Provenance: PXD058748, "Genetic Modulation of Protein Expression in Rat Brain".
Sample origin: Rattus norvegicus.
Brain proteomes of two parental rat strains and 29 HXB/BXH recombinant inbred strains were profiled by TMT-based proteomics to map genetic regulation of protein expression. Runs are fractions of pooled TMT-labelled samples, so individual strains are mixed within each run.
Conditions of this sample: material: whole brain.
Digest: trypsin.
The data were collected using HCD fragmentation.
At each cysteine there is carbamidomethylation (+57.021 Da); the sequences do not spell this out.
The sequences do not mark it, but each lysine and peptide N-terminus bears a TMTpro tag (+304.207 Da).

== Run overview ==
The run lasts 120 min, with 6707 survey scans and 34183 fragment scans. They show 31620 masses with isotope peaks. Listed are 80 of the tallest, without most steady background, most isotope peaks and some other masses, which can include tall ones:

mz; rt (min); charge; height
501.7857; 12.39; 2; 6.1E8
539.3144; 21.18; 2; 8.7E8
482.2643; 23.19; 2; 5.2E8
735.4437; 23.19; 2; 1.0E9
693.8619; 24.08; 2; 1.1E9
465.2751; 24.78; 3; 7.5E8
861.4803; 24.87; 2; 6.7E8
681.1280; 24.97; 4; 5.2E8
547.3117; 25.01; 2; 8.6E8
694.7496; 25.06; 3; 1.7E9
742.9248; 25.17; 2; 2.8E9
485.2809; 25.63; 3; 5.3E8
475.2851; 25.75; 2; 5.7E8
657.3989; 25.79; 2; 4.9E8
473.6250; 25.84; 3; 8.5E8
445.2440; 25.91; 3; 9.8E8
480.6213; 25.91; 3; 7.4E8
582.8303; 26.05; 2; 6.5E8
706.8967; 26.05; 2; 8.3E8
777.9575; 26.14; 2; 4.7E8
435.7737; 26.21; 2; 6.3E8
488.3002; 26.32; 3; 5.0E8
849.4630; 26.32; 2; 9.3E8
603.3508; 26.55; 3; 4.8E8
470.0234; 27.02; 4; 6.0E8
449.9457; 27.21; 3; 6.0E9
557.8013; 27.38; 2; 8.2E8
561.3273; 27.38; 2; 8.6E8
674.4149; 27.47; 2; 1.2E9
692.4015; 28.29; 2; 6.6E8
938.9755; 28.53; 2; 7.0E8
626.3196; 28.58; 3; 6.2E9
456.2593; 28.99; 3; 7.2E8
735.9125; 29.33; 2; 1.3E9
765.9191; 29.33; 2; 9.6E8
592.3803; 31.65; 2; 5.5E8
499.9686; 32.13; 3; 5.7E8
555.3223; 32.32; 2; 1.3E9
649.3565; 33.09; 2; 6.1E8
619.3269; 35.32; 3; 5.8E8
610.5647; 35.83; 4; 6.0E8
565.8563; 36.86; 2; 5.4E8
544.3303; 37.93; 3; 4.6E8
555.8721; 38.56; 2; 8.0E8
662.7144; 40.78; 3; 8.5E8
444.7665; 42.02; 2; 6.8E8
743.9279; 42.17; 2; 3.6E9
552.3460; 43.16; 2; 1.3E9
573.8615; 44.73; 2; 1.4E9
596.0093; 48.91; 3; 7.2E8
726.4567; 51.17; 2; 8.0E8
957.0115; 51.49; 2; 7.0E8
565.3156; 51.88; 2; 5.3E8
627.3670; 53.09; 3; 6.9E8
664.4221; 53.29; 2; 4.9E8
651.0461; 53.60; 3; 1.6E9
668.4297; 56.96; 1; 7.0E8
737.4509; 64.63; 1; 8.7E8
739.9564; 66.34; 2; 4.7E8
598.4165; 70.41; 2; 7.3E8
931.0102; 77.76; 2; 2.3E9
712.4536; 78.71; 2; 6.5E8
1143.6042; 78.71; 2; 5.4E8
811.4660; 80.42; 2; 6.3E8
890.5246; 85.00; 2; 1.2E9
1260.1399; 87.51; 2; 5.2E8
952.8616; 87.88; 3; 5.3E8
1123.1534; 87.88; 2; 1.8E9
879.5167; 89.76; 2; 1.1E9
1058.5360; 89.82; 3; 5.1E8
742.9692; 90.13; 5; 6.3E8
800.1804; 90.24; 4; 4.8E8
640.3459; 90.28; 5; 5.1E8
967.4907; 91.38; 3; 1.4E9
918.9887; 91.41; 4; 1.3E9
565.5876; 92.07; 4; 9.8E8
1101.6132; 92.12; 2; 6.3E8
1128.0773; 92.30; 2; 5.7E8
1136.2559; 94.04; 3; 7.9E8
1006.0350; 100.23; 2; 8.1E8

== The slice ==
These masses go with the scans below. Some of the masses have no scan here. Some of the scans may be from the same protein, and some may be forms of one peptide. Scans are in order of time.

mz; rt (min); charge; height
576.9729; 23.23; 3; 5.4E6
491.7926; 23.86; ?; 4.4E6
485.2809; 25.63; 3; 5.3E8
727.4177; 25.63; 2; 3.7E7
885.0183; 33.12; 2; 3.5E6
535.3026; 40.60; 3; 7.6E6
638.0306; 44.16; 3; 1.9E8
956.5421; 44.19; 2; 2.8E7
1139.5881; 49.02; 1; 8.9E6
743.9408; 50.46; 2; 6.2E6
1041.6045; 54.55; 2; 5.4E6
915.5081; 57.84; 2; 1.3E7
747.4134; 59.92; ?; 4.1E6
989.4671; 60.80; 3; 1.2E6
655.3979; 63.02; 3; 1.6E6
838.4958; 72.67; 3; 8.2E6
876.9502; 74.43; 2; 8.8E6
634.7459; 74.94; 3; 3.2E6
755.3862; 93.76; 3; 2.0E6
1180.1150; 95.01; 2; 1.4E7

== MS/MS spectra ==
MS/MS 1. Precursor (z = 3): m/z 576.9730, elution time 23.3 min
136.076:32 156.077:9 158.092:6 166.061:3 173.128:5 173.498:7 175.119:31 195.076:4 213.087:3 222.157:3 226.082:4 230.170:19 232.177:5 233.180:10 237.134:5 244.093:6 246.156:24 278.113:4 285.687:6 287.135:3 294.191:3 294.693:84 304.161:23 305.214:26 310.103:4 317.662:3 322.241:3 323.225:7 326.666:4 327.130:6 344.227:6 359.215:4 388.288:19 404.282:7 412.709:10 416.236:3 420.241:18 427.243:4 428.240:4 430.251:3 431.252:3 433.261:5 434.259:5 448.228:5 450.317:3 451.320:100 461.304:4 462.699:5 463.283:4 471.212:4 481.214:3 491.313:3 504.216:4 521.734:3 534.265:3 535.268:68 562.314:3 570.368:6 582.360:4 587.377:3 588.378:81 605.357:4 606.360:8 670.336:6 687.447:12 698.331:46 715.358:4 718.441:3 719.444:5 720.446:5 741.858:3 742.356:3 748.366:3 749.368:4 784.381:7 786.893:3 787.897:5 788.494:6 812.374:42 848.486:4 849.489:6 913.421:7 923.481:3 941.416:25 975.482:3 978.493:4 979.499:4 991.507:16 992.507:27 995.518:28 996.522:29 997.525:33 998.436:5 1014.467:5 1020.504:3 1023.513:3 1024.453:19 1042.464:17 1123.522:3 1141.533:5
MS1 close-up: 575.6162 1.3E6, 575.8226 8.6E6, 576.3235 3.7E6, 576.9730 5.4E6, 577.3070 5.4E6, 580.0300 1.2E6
Top hit: DDYNETVHK
Confidence in the match: confident, 99%
From: Serine/threonine-protein kinase TBK1 (Tbk1, D4A7D3)
Interpreted peaks: imm Y = 136.076; int. NE-H2O = 226.082; int. VH = 237.134; int. NE = 244.093; int. YN = 278.113; y2++ = 294.693; tag ion = 305.214; y3++ = 344.227; b1 = 420.241; y1 = 451.320; b2 = 535.268; y2-H2O = 570.368; y2 = 588.378; a3 = 670.336; y3 = 687.447; b3 = 698.331; a4 = 784.381; y4 = 788.494; b4 = 812.374; a5 = 913.421; b5 = 941.416; a6 = 1014.467; b6-H2O = 1024.453; b6 = 1042.464; b7-H2O = 1123.522; b7 = 1141.533

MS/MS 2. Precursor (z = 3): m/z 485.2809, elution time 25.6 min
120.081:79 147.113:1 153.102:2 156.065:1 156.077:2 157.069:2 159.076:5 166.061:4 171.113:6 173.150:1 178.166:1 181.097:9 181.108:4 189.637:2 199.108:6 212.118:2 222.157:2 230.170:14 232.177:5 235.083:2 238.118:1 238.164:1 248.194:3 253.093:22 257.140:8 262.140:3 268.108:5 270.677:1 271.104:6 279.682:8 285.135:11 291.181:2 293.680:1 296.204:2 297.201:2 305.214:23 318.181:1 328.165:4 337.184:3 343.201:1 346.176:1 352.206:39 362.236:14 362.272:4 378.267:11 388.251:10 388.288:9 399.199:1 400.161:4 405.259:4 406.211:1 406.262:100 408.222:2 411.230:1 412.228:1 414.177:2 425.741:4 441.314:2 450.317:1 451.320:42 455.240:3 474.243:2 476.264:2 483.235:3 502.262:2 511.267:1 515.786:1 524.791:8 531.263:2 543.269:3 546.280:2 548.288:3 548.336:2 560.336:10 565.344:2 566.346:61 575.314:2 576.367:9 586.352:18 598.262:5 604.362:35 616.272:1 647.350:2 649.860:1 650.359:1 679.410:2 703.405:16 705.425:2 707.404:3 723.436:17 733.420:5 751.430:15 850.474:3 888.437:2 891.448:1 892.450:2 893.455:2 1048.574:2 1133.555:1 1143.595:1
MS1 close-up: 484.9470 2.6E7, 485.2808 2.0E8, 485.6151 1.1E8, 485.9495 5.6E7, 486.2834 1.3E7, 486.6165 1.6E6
Top hit: TPTFHDK
Confidence in the match: confident, 99%
From: Cytochrome c oxidase subunit 7B, mitochondrial (Cox7b, P80431)
Interpreted peaks: imm F = 120.081; int. PT-CO = 171.113; int. PT-H2O = 181.097; int. PT = 199.108; int. HD = 253.093; int. FH-CO = 257.140; int. FH = 285.135; tag ion = 305.214; int. PTF-H2O = 328.165; y3-H2O++ = 343.201; int. PTF = 346.176; y3++ = 352.206; a1 = 378.267; int. FHD = 400.161; b1 = 406.262; y4++ = 425.741; y1 = 451.320; y5++ = 476.264; int. PTFH = 483.235; b6++ = 502.262; y6-H2O++ = 515.786; y6++ = 524.791; y2-H2O = 548.336; y2 = 566.346; a3 = 576.367; b3-H2O = 586.352; int. PTFHD = 598.262; b3 = 604.362; y3 = 703.405; a4 = 723.436; b4-H2O = 733.420; b4 = 751.430; y4 = 850.474; y6 = 1048.574

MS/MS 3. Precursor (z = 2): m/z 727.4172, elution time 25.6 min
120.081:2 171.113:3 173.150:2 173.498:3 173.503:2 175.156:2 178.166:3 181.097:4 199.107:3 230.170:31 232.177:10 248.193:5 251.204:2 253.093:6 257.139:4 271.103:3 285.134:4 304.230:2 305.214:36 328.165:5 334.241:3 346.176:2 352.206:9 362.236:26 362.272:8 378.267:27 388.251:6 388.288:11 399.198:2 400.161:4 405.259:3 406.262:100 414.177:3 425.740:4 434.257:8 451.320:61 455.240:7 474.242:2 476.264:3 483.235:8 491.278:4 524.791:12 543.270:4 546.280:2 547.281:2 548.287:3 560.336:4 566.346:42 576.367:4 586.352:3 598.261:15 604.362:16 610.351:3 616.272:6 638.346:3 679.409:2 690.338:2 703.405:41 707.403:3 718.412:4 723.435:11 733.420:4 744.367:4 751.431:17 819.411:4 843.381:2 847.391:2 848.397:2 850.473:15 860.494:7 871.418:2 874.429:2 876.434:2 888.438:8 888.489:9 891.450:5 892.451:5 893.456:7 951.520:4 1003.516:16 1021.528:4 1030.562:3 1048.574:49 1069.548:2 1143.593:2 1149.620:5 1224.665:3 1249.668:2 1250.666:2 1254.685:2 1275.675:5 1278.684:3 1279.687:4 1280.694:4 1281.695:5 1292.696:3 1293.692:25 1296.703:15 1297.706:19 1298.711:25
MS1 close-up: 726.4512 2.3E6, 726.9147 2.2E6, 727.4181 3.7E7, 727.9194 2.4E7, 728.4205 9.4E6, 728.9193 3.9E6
Same neutral mass as scan 2, at another charge and at about the same time. Recurring here: that scan's y1, y2, y3, y4, y4++, y5++, y6 and y6++.
Top hit: TPTFHDK
Confidence in the match: confident, 99%
From: Cytochrome c oxidase subunit 7B, mitochondrial (Cox7b, P80431)
Interpreted peaks: imm F = 120.081; int. PT-CO = 171.113; int. PT-H2O = 181.097; int. PT = 199.107; int. HD = 253.093; int. FH-CO = 257.139; int. FH = 285.134; tag ion = 305.214; int. PTF-H2O = 328.165; int. PTF = 346.176; a1 = 378.267; int. FHD = 400.161; b1 = 406.262; y4++ = 425.740; y1 = 451.320; y5++ = 476.264; int. PTFH = 483.235; y6++ = 524.791; y2 = 566.346; a3 = 576.367; b3-H2O = 586.352; int. PTFHD = 598.261; b3 = 604.362; y3 = 703.405; precursor-H2O++ = 718.412; a4 = 723.435; b4-H2O = 733.420; b4 = 751.431; y4 = 850.473; a5 = 860.494; b5 = 888.489; y5 = 951.520; b6 = 1003.516; y6-H2O = 1030.562; y6 = 1048.574

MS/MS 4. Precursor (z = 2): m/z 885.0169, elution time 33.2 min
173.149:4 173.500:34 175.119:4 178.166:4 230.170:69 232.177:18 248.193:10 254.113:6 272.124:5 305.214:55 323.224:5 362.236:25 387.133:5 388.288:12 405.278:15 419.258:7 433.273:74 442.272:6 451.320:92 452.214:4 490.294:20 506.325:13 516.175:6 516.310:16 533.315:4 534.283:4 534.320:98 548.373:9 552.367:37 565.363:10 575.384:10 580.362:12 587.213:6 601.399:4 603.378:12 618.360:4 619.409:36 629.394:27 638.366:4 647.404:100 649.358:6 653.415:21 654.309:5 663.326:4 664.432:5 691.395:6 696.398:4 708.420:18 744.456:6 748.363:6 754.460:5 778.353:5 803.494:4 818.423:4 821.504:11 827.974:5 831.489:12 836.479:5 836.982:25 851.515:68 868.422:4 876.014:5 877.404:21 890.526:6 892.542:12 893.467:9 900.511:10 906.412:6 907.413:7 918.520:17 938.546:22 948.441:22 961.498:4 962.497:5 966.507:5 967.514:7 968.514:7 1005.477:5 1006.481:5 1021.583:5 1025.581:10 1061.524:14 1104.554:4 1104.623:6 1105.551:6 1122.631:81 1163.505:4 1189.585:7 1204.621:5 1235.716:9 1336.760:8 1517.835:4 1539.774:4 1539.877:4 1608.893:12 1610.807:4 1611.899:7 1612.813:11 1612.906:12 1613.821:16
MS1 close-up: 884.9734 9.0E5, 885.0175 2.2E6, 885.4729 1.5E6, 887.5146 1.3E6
Top hit: QTLPSSPTTTK
Confidence in the match: confident, 99%
From: Neuro-oncological ventral antigen 1, isoform CRA_b (Nova1, A6HBF6)
Interpreted peaks: int. PSS-H2O = 254.113; int. PSS = 272.124; tag ion = 305.214; a1 = 405.278; b1 = 433.273; y1 = 451.320; a2 = 506.325; b2-H2O = 516.310; b2 = 534.320; y2 = 552.367; y9++ = 618.360; a3 = 619.409; b3-H2O = 629.394; b3 = 647.404; y3 = 653.415; b4 = 744.456; y4 = 754.460; a5 = 803.494; b5 = 831.489; y5 = 851.515; precursor-H2O++ = 876.014; a6 = 890.526; b6-H2O = 900.511; b6 = 918.520; y6 = 938.546; y7 = 1025.581; y8-H2O = 1104.623; y8 = 1122.631; y9 = 1235.716; y10 = 1336.760
Likely also present: GPCEEAIQEK [z=2] - y2 = 580.362; y3 = 708.420; b4 = 748.363; y4 = 821.504; b5 = 877.404; y5 = 892.542; b6 = 948.441; y6 = 1021.583; b7 = 1061.524; b8 = 1189.585

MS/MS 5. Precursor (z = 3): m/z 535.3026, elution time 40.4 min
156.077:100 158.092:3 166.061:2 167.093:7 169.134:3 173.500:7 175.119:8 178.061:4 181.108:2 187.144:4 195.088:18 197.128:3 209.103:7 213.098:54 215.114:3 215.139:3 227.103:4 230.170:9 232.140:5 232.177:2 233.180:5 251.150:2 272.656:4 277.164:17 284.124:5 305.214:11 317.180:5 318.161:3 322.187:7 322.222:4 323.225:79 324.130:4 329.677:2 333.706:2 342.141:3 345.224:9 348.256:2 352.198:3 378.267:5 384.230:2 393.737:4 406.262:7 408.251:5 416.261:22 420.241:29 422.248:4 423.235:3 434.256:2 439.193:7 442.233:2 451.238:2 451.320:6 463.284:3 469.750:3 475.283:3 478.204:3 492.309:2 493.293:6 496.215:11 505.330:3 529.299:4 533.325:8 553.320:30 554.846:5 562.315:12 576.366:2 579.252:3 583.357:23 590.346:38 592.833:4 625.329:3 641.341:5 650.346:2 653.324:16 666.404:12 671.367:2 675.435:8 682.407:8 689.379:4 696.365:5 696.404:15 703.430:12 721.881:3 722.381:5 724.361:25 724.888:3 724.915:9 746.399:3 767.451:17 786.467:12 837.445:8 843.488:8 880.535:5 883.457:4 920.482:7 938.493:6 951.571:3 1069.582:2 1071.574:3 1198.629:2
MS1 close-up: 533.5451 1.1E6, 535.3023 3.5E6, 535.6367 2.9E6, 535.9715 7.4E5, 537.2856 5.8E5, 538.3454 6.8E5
Top hit: TSCALTIHAIGR
Confidence in the match: confident, 99%
From: Ecm29 proteasome adaptor and scaffold (Ecpas, A0A8I6A123)
Interpreted peaks: y1-NH3 = 158.092; y1 = 175.119; y2-NH3 = 215.114; y2 = 232.140; y5++ = 277.164; tag ion = 305.214; int. IHA = 322.187; y6++ = 333.706; y3 = 345.224; int. TIH = 352.198; a1 = 378.267; y7++ = 384.230; b1 = 406.262; y4 = 416.261; int. TIHA = 423.235; b2-H2O = 475.283; b2 = 493.293; precursor-H2O+++ = 529.299; y5 = 553.320; a3 = 625.329; b3 = 653.324; y6 = 666.404; a4 = 696.365; b4 = 724.361; y7 = 767.451; b5 = 837.445; y8 = 880.535; b6-H2O = 920.482; b6 = 938.493; y9 = 951.571; y11 = 1198.629

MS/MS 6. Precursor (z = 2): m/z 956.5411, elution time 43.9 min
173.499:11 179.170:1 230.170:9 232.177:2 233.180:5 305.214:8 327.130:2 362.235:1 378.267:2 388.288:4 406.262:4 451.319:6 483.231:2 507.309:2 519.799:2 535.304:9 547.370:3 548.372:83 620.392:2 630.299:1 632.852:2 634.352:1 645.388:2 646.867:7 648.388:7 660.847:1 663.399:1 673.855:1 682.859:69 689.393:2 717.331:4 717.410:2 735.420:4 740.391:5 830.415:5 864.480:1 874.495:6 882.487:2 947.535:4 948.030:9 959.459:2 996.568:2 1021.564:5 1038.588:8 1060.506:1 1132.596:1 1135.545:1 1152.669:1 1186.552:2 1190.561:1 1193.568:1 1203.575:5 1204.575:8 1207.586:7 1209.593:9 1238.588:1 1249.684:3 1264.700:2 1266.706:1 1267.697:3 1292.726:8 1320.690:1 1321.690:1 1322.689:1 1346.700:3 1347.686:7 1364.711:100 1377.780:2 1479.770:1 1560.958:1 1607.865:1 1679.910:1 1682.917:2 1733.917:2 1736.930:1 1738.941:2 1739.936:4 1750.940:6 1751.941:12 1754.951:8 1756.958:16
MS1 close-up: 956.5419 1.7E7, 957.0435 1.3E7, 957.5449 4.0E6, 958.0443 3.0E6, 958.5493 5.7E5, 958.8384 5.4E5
Top hit: TEISFRPNDPK
Confidence in the match: confident, 99%
From: Sodium/potassium-transporting ATPase subunit beta-1 (Atp1b1, P07340)
Interpreted peaks: tag ion = 305.214; int. PND = 327.130; a1 = 378.267; b1 = 406.262; y1 = 451.319; int. RPND = 483.231; a2 = 507.309; b6++ = 519.799; b2 = 535.304; y2 = 548.372; a3 = 620.392; y8++ = 632.852; y3-H2O = 645.388; b3 = 648.388; y3 = 663.399; b9-H2O++ = 673.855; b9++ = 682.859; y9++ = 689.393; b4-H2O = 717.410; b4 = 735.420; b5-H2O = 864.480; y5 = 874.495; b5 = 882.487; precursor-H2O++ = 947.535; precursor-NH3++ = 948.030; b6-NH3 = 1021.564; b6 = 1038.588; b8 = 1249.684; y8 = 1264.700; b9-H2O = 1346.700; b9-NH3 = 1347.686; b9 = 1364.711; y9 = 1377.780

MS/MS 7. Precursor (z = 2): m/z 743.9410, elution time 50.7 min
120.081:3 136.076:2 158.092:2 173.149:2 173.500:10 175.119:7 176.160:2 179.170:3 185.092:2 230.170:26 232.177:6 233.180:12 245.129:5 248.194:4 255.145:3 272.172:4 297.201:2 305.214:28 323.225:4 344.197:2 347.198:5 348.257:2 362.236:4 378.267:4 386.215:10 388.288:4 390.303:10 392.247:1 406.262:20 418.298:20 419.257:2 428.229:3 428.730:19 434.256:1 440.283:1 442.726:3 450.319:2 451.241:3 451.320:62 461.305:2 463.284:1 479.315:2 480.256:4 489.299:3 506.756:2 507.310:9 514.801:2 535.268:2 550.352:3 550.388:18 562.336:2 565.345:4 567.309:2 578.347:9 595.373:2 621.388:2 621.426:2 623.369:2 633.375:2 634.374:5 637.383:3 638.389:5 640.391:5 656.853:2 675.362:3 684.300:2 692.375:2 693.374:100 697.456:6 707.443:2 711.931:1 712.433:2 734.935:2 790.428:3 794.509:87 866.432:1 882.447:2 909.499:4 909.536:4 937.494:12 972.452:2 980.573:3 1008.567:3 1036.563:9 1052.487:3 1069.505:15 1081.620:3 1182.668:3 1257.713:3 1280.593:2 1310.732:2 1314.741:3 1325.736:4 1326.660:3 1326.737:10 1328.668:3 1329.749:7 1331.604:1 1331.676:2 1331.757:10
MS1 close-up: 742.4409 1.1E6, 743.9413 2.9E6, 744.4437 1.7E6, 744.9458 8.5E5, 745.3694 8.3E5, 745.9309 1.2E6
Top hit: TTADPFVK
Confidence in the match: confident, 99%
From: Synaptotagmin-12 (Syt12, P97610)
Interpreted peaks: imm F = 120.081; int. PF = 245.129; tag ion = 305.214; int. PFV = 344.197; a1 = 378.267; b1 = 406.262; y1 = 451.320; a2 = 479.315; b2-H2O = 489.299; b2 = 507.310; a3 = 550.352; y2 = 550.388; b3 = 578.347; b4-H2O = 675.362; b4 = 693.374; y3 = 697.456; precursor-H2O++ = 734.935; b5 = 790.428; y4 = 794.509; a6 = 909.499; y5 = 909.536; b6 = 937.494; y6 = 980.573; a7 = 1008.567; b7 = 1036.563; y7 = 1081.620

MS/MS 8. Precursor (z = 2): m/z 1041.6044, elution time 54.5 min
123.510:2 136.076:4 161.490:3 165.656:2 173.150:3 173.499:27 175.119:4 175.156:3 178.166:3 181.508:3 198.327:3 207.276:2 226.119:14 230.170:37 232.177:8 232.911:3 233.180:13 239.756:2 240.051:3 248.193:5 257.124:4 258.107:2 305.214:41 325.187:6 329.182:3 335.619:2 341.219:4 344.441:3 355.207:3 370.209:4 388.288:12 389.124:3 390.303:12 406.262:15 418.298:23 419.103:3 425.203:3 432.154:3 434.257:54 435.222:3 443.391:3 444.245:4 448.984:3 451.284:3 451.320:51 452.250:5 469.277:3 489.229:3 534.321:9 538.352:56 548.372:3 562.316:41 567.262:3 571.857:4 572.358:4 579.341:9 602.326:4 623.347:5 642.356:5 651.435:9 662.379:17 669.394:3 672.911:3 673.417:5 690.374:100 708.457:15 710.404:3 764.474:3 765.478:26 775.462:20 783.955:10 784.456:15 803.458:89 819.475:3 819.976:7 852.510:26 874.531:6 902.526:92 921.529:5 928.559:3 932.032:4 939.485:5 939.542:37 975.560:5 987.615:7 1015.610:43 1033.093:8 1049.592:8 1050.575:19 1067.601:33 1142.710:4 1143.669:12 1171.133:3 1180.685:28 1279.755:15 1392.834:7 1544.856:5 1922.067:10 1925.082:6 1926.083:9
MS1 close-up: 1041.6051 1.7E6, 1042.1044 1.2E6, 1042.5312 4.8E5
Top hit: EQQIVIQSSGGLSK
Confidence in the match: confident, 99%
From: Stress-70 protein, mitochondrial (Hspa9, P48721)
Interpreted peaks: int. QQ = 257.124; tag ion = 305.214; int. IQS = 329.182; int. QIV = 341.219; int. QQI = 370.209; a1 = 406.262; b1 = 434.257; y1 = 451.320; int. QQIV = 469.277; a2 = 534.321; y2 = 538.352; b2 = 562.316; y3 = 651.435; a3 = 662.379; b3 = 690.374; y4 = 708.457; y5 = 765.478; a4 = 775.462; b4 = 803.458; y6 = 852.510; a5 = 874.531; b5 = 902.526; y7-H2O = 921.529; y7 = 939.542; a6 = 987.615; b6 = 1015.610; precursor-NH3++ = 1033.093; y8-H2O = 1049.592; y8-NH3 = 1050.575; y8 = 1067.601; b7 = 1143.669; y9 = 1180.685; y10 = 1279.755; y11 = 1392.834; b12 = 1544.856

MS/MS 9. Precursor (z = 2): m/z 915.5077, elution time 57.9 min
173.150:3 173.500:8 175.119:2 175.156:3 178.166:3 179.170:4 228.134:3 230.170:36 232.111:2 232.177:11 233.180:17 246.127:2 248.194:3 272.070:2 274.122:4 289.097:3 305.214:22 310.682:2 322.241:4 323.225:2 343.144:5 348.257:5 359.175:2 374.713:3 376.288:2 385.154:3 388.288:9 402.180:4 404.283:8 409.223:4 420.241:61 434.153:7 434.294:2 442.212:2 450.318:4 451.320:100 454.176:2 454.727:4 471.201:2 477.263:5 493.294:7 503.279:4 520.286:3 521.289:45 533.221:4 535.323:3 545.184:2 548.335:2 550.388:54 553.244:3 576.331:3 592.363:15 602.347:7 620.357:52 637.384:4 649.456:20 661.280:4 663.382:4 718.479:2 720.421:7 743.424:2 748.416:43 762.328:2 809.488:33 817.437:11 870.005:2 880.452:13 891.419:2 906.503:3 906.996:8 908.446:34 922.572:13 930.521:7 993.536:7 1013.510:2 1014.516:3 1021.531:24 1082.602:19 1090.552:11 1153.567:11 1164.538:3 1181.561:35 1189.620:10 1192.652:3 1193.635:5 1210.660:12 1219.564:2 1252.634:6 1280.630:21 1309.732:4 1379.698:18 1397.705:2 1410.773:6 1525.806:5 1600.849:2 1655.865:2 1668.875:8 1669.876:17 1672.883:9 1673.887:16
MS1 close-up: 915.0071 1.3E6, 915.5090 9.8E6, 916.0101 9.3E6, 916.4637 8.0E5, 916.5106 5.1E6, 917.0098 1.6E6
Top hit: DTVQCLCVVK
Confidence in the match: confident, 99%
From: Myelin-associated glycoprotein (Mag, P07722)
Interpreted peaks: int. VQ = 228.134; int. CL-CO = 246.127; int. CL = 274.122; int. QC = 289.097; tag ion = 305.214; int. CVV = 359.175; int. QCL = 402.180; b1 = 420.241; int. CLC = 434.153; y1-NH3 = 434.294; y1 = 451.320; a2 = 493.294; b2-H2O = 503.279; b2 = 521.289; int. CLCV = 533.221; y2 = 550.388; a3 = 592.363; b3-H2O = 602.347; b3 = 620.357; y3 = 649.456; a4 = 720.421; b4 = 748.416; y4 = 809.488; a5 = 880.452; b5-NH3 = 891.419; precursor-H2O++ = 906.503; precursor-NH3++ = 906.996; b5 = 908.446; y5 = 922.572; a6 = 993.536; b6 = 1021.531; y6 = 1082.602; a7 = 1153.567; b7-NH3 = 1164.538; b7 = 1181.561; y7-NH3 = 1193.635; y7 = 1210.660; a8 = 1252.634; b8 = 1280.630; y8 = 1309.732; b9 = 1379.698; y9 = 1410.773

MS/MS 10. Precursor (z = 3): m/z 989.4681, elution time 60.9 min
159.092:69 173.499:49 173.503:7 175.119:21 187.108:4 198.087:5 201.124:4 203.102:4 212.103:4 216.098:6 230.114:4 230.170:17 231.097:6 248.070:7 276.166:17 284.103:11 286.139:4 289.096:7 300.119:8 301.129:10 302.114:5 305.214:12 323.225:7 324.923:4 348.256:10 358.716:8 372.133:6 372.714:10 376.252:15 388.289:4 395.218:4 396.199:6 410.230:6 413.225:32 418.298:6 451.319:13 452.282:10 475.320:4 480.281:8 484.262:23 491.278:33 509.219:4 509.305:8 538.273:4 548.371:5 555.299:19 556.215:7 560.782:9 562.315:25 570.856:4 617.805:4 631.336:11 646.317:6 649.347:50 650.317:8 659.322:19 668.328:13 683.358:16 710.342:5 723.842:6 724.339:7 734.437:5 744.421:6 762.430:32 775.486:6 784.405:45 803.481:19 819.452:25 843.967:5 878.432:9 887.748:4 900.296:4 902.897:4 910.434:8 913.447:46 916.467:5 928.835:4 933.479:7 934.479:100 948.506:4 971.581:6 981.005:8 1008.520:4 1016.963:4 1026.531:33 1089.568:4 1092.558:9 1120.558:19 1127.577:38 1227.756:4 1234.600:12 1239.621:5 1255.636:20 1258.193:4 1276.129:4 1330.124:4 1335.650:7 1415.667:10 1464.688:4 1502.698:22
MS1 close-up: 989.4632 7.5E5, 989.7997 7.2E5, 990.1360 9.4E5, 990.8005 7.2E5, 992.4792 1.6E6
Top hit: ADASLGDWNTESCQTLETQAAHTR
Confidence in the match: confident, 99%
From: Adhesion G protein-coupled receptor B2 (Adgrb2, D3ZN99)
Interpreted peaks: imm W = 159.092; y1 = 175.119; int. NT-H2O = 198.087; int. SL = 201.124; int. TE-CO = 203.102; int. QT-H2O = 212.103; int. NT = 216.098; int. QT = 230.114; int. TE = 231.097; int. SC = 248.070; y2 = 276.166; int. LGD = 286.139; int. CQ = 289.096; int. WN = 301.129; int. DW = 302.114; tag ion = 305.214; a1 = 348.256; b1 = 376.252; y3-H2O = 395.218; y3-NH3 = 396.199; y3 = 413.225; y4 = 484.262; b2 = 491.278; y5-NH3 = 538.273; y5 = 555.299; b3 = 562.315; b4-H2O = 631.336; b4 = 649.347; y6 = 683.358; a5 = 734.437; b5-H2O = 744.421; b5 = 762.430; y7 = 784.405; b6 = 819.452; y8 = 913.447; b7-H2O = 916.467; b7 = 934.479; y9-H2O = 1008.520; y17++ = 1016.963; y9 = 1026.531; a8 = 1092.558; b8 = 1120.558; y10 = 1127.577; b9 = 1234.600; y11 = 1255.636; b10 = 1335.650; y12 = 1415.667; b11 = 1464.688; y13 = 1502.698

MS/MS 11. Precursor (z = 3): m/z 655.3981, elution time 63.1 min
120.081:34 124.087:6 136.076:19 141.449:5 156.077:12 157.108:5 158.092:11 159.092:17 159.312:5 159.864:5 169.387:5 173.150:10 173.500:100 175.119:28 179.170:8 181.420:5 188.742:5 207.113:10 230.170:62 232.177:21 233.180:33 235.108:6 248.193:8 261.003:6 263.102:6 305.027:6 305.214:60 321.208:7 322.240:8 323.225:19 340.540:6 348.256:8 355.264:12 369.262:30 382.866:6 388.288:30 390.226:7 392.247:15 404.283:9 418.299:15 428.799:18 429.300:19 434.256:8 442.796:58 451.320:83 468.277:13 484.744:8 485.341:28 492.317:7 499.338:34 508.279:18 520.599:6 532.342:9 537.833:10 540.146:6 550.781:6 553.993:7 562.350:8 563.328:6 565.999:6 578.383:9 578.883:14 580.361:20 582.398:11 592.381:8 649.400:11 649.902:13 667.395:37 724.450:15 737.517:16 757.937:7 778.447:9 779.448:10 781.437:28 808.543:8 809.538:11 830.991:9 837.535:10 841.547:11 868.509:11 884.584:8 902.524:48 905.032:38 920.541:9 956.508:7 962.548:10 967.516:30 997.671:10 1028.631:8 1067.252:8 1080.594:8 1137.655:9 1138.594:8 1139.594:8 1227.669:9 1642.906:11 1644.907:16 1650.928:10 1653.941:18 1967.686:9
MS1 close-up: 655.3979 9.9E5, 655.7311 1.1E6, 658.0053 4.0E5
Top hit: KFIWNSEK
Confidence in the match: confident, 99%
From: Sodium/potassium-transporting ATPase subunit beta-1 (Atp1b1, P07340)
Interpreted peaks: imm F = 120.081; imm W = 159.092; tag ion = 305.214; b1++ = 369.262; b2++ = 442.796; y1 = 451.320; b3++ = 499.338; y2-H2O = 562.350; y2 = 580.361; b4++ = 592.381; b5++ = 649.400; b5++ M+1 = 649.902; y3 = 667.395; b1 = 737.517; y4 = 781.437; b2 = 884.584; y5 = 967.516; b3 = 997.671; y6 = 1080.594; y7 = 1227.669

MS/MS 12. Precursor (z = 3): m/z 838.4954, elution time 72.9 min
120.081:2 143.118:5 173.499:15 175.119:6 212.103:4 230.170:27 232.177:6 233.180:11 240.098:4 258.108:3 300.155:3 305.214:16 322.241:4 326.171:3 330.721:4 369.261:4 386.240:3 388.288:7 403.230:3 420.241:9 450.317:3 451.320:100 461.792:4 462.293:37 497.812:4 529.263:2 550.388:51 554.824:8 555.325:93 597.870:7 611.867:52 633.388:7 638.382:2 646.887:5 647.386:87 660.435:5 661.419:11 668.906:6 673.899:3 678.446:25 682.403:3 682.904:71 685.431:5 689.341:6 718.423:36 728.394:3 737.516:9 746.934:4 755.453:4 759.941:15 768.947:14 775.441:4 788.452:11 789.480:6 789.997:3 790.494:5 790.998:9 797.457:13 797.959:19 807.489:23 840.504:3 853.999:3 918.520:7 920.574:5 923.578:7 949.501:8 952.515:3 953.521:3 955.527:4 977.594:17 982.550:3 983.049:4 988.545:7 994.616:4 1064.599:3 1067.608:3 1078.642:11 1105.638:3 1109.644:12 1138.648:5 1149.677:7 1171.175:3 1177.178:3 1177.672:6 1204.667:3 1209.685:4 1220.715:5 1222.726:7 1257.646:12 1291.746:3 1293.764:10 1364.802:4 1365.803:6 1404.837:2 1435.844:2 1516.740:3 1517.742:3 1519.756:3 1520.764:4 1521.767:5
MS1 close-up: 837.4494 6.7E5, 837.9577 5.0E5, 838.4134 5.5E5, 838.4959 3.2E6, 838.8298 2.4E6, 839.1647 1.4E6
Top hit: KADADLAAATGLEQVK
Confidence in the match: confident, 99%
From: Protein CUSTOS (Custos, Q5I034)
Interpreted peaks: int. EQ-H2O = 240.098; int. EQ = 258.108; int. ADL = 300.155; tag ion = 305.214; b1++ = 369.261; y1 = 451.320; b3++ = 462.293; b4++ = 497.812; y2 = 550.388; b5++ = 555.325; b6++ = 611.867; b7-H2O++ = 638.382; b7++ = 647.386; y3-H2O = 660.435; y3-NH3 = 661.419; b8-H2O++ = 673.899; y3 = 678.446; b8++ = 682.904; b9++ = 718.423; b1 = 737.516; b10-H2O++ = 759.941; b10++ = 768.947; b11-H2O++ = 788.452; y4-H2O = 789.480; b11++ = 797.457; b11++ M+1 = 797.959; y4 = 807.489; b12++ = 853.999; b13++ = 918.520; y5 = 920.574; b3 = 923.578; y6 = 977.594; b14++ = 982.550; b14++ M+1 = 983.049; b4 = 994.616; y7 = 1078.642; b5 = 1109.644; y8 = 1149.677; y9 = 1220.715; b6 = 1222.726; y10 = 1291.746; b7 = 1293.764; b8 = 1364.802; b8 M+1 = 1365.803; y11 = 1404.837; b9 = 1435.844

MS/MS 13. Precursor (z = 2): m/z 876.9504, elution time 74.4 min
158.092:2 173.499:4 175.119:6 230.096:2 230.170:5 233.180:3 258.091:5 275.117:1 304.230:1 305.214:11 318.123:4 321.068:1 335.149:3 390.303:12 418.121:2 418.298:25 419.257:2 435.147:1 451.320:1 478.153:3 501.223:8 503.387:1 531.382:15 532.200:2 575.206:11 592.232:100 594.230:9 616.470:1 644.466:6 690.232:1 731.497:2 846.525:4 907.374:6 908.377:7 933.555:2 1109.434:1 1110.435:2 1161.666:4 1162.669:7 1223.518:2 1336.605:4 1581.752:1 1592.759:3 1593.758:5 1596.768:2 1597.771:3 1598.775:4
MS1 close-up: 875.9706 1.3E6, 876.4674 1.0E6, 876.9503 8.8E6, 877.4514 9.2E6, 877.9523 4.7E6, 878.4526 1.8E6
Top hit: ILISDSLDPCCR
Confidence in the match: confident, 99%
From: D-3-phosphoglycerate dehydrogenase (Phgdh, O08651)
Interpreted peaks: y1-NH3 = 158.092; y1 = 175.119; int. PC-CO = 230.096; int. PC = 258.091; tag ion = 305.214; y2-NH3 = 318.123; int. CC = 321.068; y2 = 335.149; a1 = 390.303; int. PCC = 418.121; b1 = 418.298; y3-NH3 = 478.153; a2 = 503.387; b2 = 531.382; y4-NH3 = 575.206; y4 = 592.232; a3 = 616.470; b3 = 644.466; y5-NH3 = 690.232; b4 = 731.497; b5 = 846.525; y7 = 907.374; b6 = 933.555; y9 = 1109.434; b8 = 1161.666

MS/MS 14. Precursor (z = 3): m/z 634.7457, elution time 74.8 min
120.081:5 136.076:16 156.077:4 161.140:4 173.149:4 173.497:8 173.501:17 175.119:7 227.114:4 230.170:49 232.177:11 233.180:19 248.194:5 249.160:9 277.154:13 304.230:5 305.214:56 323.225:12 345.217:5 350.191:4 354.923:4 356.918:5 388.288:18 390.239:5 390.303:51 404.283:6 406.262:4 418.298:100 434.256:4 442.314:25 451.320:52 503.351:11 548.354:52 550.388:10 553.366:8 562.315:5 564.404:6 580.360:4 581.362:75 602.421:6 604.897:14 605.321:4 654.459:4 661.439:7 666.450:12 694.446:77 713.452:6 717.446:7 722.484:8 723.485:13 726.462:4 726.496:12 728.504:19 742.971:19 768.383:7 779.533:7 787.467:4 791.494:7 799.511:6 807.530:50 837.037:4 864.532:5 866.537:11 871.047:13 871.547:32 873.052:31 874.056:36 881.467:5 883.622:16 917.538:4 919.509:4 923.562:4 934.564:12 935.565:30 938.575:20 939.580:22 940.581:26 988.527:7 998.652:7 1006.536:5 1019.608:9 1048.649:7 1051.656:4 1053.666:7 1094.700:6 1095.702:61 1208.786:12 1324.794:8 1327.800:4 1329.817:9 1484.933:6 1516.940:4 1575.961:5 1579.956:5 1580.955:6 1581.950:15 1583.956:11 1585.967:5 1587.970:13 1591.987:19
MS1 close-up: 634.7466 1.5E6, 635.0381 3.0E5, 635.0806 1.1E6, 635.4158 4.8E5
Top hit: IYLLPDKK
Confidence in the match: confident, 99%
From: Synaptotagmin-7 (Syt7, Q62747)
Interpreted peaks: imm Y = 136.076; int. YL-CO = 249.160; int. YL = 277.154; tag ion = 305.214; int. YLL = 390.239; a1 = 390.303; b1 = 418.298; y2++ = 442.314; y1 = 451.320; y4++ = 548.354; a2 = 553.366; b2 = 581.362; y5++ = 604.897; y6++ = 661.439; a3 = 666.450; b3 = 694.446; b7++ = 726.462; y7++ = 742.971; a4 = 779.533; b4 = 807.530; y2 = 883.622; y3 = 998.652; b6 = 1019.608; y4 = 1095.702; y5 = 1208.786; y7 = 1484.933

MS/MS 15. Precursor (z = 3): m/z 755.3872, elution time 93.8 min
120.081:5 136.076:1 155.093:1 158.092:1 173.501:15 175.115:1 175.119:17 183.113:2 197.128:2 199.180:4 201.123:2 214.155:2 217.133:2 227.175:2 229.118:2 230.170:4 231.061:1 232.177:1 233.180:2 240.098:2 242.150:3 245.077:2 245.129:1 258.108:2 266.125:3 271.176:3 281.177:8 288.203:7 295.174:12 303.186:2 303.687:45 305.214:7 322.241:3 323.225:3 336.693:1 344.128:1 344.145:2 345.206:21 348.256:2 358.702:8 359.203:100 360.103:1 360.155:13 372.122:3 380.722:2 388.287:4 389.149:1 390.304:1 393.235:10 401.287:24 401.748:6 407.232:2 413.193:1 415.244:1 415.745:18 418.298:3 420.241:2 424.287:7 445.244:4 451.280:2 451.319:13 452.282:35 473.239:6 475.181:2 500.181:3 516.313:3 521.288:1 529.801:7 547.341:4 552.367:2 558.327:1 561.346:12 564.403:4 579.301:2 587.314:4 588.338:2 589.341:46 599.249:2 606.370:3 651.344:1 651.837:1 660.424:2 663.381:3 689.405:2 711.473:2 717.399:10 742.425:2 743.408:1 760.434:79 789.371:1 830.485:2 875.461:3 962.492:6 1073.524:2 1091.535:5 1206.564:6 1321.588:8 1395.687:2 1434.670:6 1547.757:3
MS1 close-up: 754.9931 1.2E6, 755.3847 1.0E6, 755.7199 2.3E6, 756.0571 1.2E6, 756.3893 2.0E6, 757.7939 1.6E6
Top hit: FHQLLDDESDPFDILR
Confidence in the match: confident, 99%
From: Intracellular hyaluronan-binding protein 4 (Habp4, A1L1K8)
Interpreted peaks: imm F = 120.081; y1-NH3 = 158.092; y1 = 175.119; int. LL-CO = 199.180; int. LD-CO = 201.123; int. QL-CO = 214.155; int. PF-CO = 217.133; int. LL = 227.175; int. LD = 229.118; int. DD = 231.061; int. QL = 242.150; int. DE = 245.077; int. PF = 245.129; int. HQ = 266.125; y2-NH3 = 271.176; y2 = 288.203; b2++ = 295.174; tag ion = 305.214; int. LDD = 344.145; b3++ = 359.203; int. DDE = 360.103; int. DPF = 360.155; y6++ = 380.722; y3 = 401.287; b4-NH3++ = 407.232; b4++ = 415.745; a1 = 424.287; b1 = 452.282; y8-NH3++ = 473.239; int. DPFD = 475.181; y4 = 516.313; b6-NH3++ = 521.288; b6++ = 529.801; a2 = 561.346; b7++ = 587.314; b2 = 589.341; b8++ = 651.837; y5 = 663.381; a3 = 689.405; b3 = 717.399; y6-H2O = 742.425; y6-NH3 = 743.408; y6 = 760.434; b4 = 830.485; y7 = 875.461; y8 = 962.492; y9-H2O = 1073.524; y9 = 1091.535; y10 = 1206.564; y11 = 1321.588; y12 = 1434.670; y13 = 1547.757

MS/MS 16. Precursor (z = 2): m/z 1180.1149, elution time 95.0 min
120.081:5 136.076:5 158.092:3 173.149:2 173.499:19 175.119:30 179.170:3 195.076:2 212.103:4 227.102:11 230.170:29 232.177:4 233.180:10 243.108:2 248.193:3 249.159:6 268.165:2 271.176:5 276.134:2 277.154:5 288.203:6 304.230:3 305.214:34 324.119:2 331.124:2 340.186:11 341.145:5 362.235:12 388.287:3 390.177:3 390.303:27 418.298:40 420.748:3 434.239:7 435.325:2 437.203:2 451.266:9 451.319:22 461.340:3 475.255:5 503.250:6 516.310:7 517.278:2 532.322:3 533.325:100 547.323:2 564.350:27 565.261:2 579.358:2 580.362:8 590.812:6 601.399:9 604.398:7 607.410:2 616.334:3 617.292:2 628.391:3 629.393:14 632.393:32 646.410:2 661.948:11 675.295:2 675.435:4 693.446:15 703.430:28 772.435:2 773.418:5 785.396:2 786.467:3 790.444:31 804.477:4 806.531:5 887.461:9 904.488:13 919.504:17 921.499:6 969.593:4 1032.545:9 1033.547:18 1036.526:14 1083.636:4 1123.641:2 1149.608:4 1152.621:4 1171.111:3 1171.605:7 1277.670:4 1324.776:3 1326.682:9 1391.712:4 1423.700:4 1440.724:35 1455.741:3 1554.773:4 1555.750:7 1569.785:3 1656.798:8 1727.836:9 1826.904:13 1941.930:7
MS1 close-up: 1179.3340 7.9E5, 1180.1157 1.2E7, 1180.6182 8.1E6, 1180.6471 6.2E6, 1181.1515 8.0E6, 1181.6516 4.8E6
Top hit: LDVATDNFFQNPELYIR
Confidence in the match: confident, 99%
From: DCN1-like protein (Dcun1d1, A0A8I5ZYZ4)
Interpreted peaks: imm F = 120.081; imm Y = 136.076; y1-NH3 = 158.092; y1 = 175.119; int. NP = 212.103; int. PE = 227.102; int. QN = 243.108; int. LY-CO = 249.159; y2-NH3 = 271.176; int. FQ = 276.134; int. LY = 277.154; y2 = 288.203; tag ion = 305.214; int. TDN = 331.124; int. PEL = 340.186; int. NPE = 341.145; int. FQN = 390.177; a1 = 390.303; b1 = 418.298; y3-NH3 = 434.239; y3 = 451.266; int. PELY = 503.250; b2 = 533.325; y4-NH3 = 547.323; y4 = 564.350; a3 = 604.398; int. PELYI = 616.334; b3 = 632.393; a4 = 675.435; b4 = 703.430; y6-H2O = 772.435; y6-NH3 = 773.418; b5-H2O = 786.467; y6 = 790.444; b5 = 804.477; y7-NH3 = 887.461; y7 = 904.488; b6 = 919.504; y8 = 1032.545; b7 = 1033.547; precursor-H2O++ = 1171.111; precursor-NH3++ = 1171.605; y10 = 1326.682; y11-NH3 = 1423.700; y11 = 1440.724; b10 = 1455.741; y12 = 1555.750; b11 = 1569.785; y13 = 1656.798; y14 = 1727.836; y15 = 1826.904; y16 = 1941.930

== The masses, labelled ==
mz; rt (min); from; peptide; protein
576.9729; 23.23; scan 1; DDYNETVHK; Tbk1
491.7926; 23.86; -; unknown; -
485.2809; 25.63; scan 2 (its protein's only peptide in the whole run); TPTFHDK; Cox7b (rests on one peptide)
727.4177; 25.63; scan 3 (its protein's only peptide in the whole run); TPTFHDK; Cox7b (rests on one peptide)
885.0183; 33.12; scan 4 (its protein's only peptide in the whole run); QTLPSSPTTTK; Nova1 (rests on one peptide)
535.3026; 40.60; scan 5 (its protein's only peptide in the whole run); TSCALTIHAIGR; Ecpas (rests on one peptide)
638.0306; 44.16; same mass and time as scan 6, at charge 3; TEISFRPNDPK; Atp1b1
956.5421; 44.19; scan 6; TEISFRPNDPK; Atp1b1
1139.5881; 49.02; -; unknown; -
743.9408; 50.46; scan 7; TTADPFVK; Syt12
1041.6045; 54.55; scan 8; EQQIVIQSSGGLSK; Hspa9
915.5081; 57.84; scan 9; DTVQCLCVVK; Mag
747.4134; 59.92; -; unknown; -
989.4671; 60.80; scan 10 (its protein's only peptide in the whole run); ADASLGDWNTESCQTLETQAAHTR; Adgrb2 (rests on one peptide)
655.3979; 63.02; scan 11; KFIWNSEK; Atp1b1
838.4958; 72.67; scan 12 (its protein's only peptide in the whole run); KADADLAAATGLEQVK; Custos (rests on one peptide)
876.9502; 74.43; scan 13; ILISDSLDPCCR; Phgdh
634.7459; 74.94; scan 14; IYLLPDKK; Syt7
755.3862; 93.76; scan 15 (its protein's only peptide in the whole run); FHQLLDDESDPFDILR; Habp4 (rests on one peptide)
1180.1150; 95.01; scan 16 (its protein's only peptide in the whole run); LDVATDNFFQNPELYIR; Dcun1d1 (rests on one peptide)

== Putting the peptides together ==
- Scans 6 and 11: 2 peptides of Sodium/potassium-transporting ATPase subunit beta-1 (Atp1b1, P07340). These scans cover residues 14-21 and 86-96 of its 304 residues.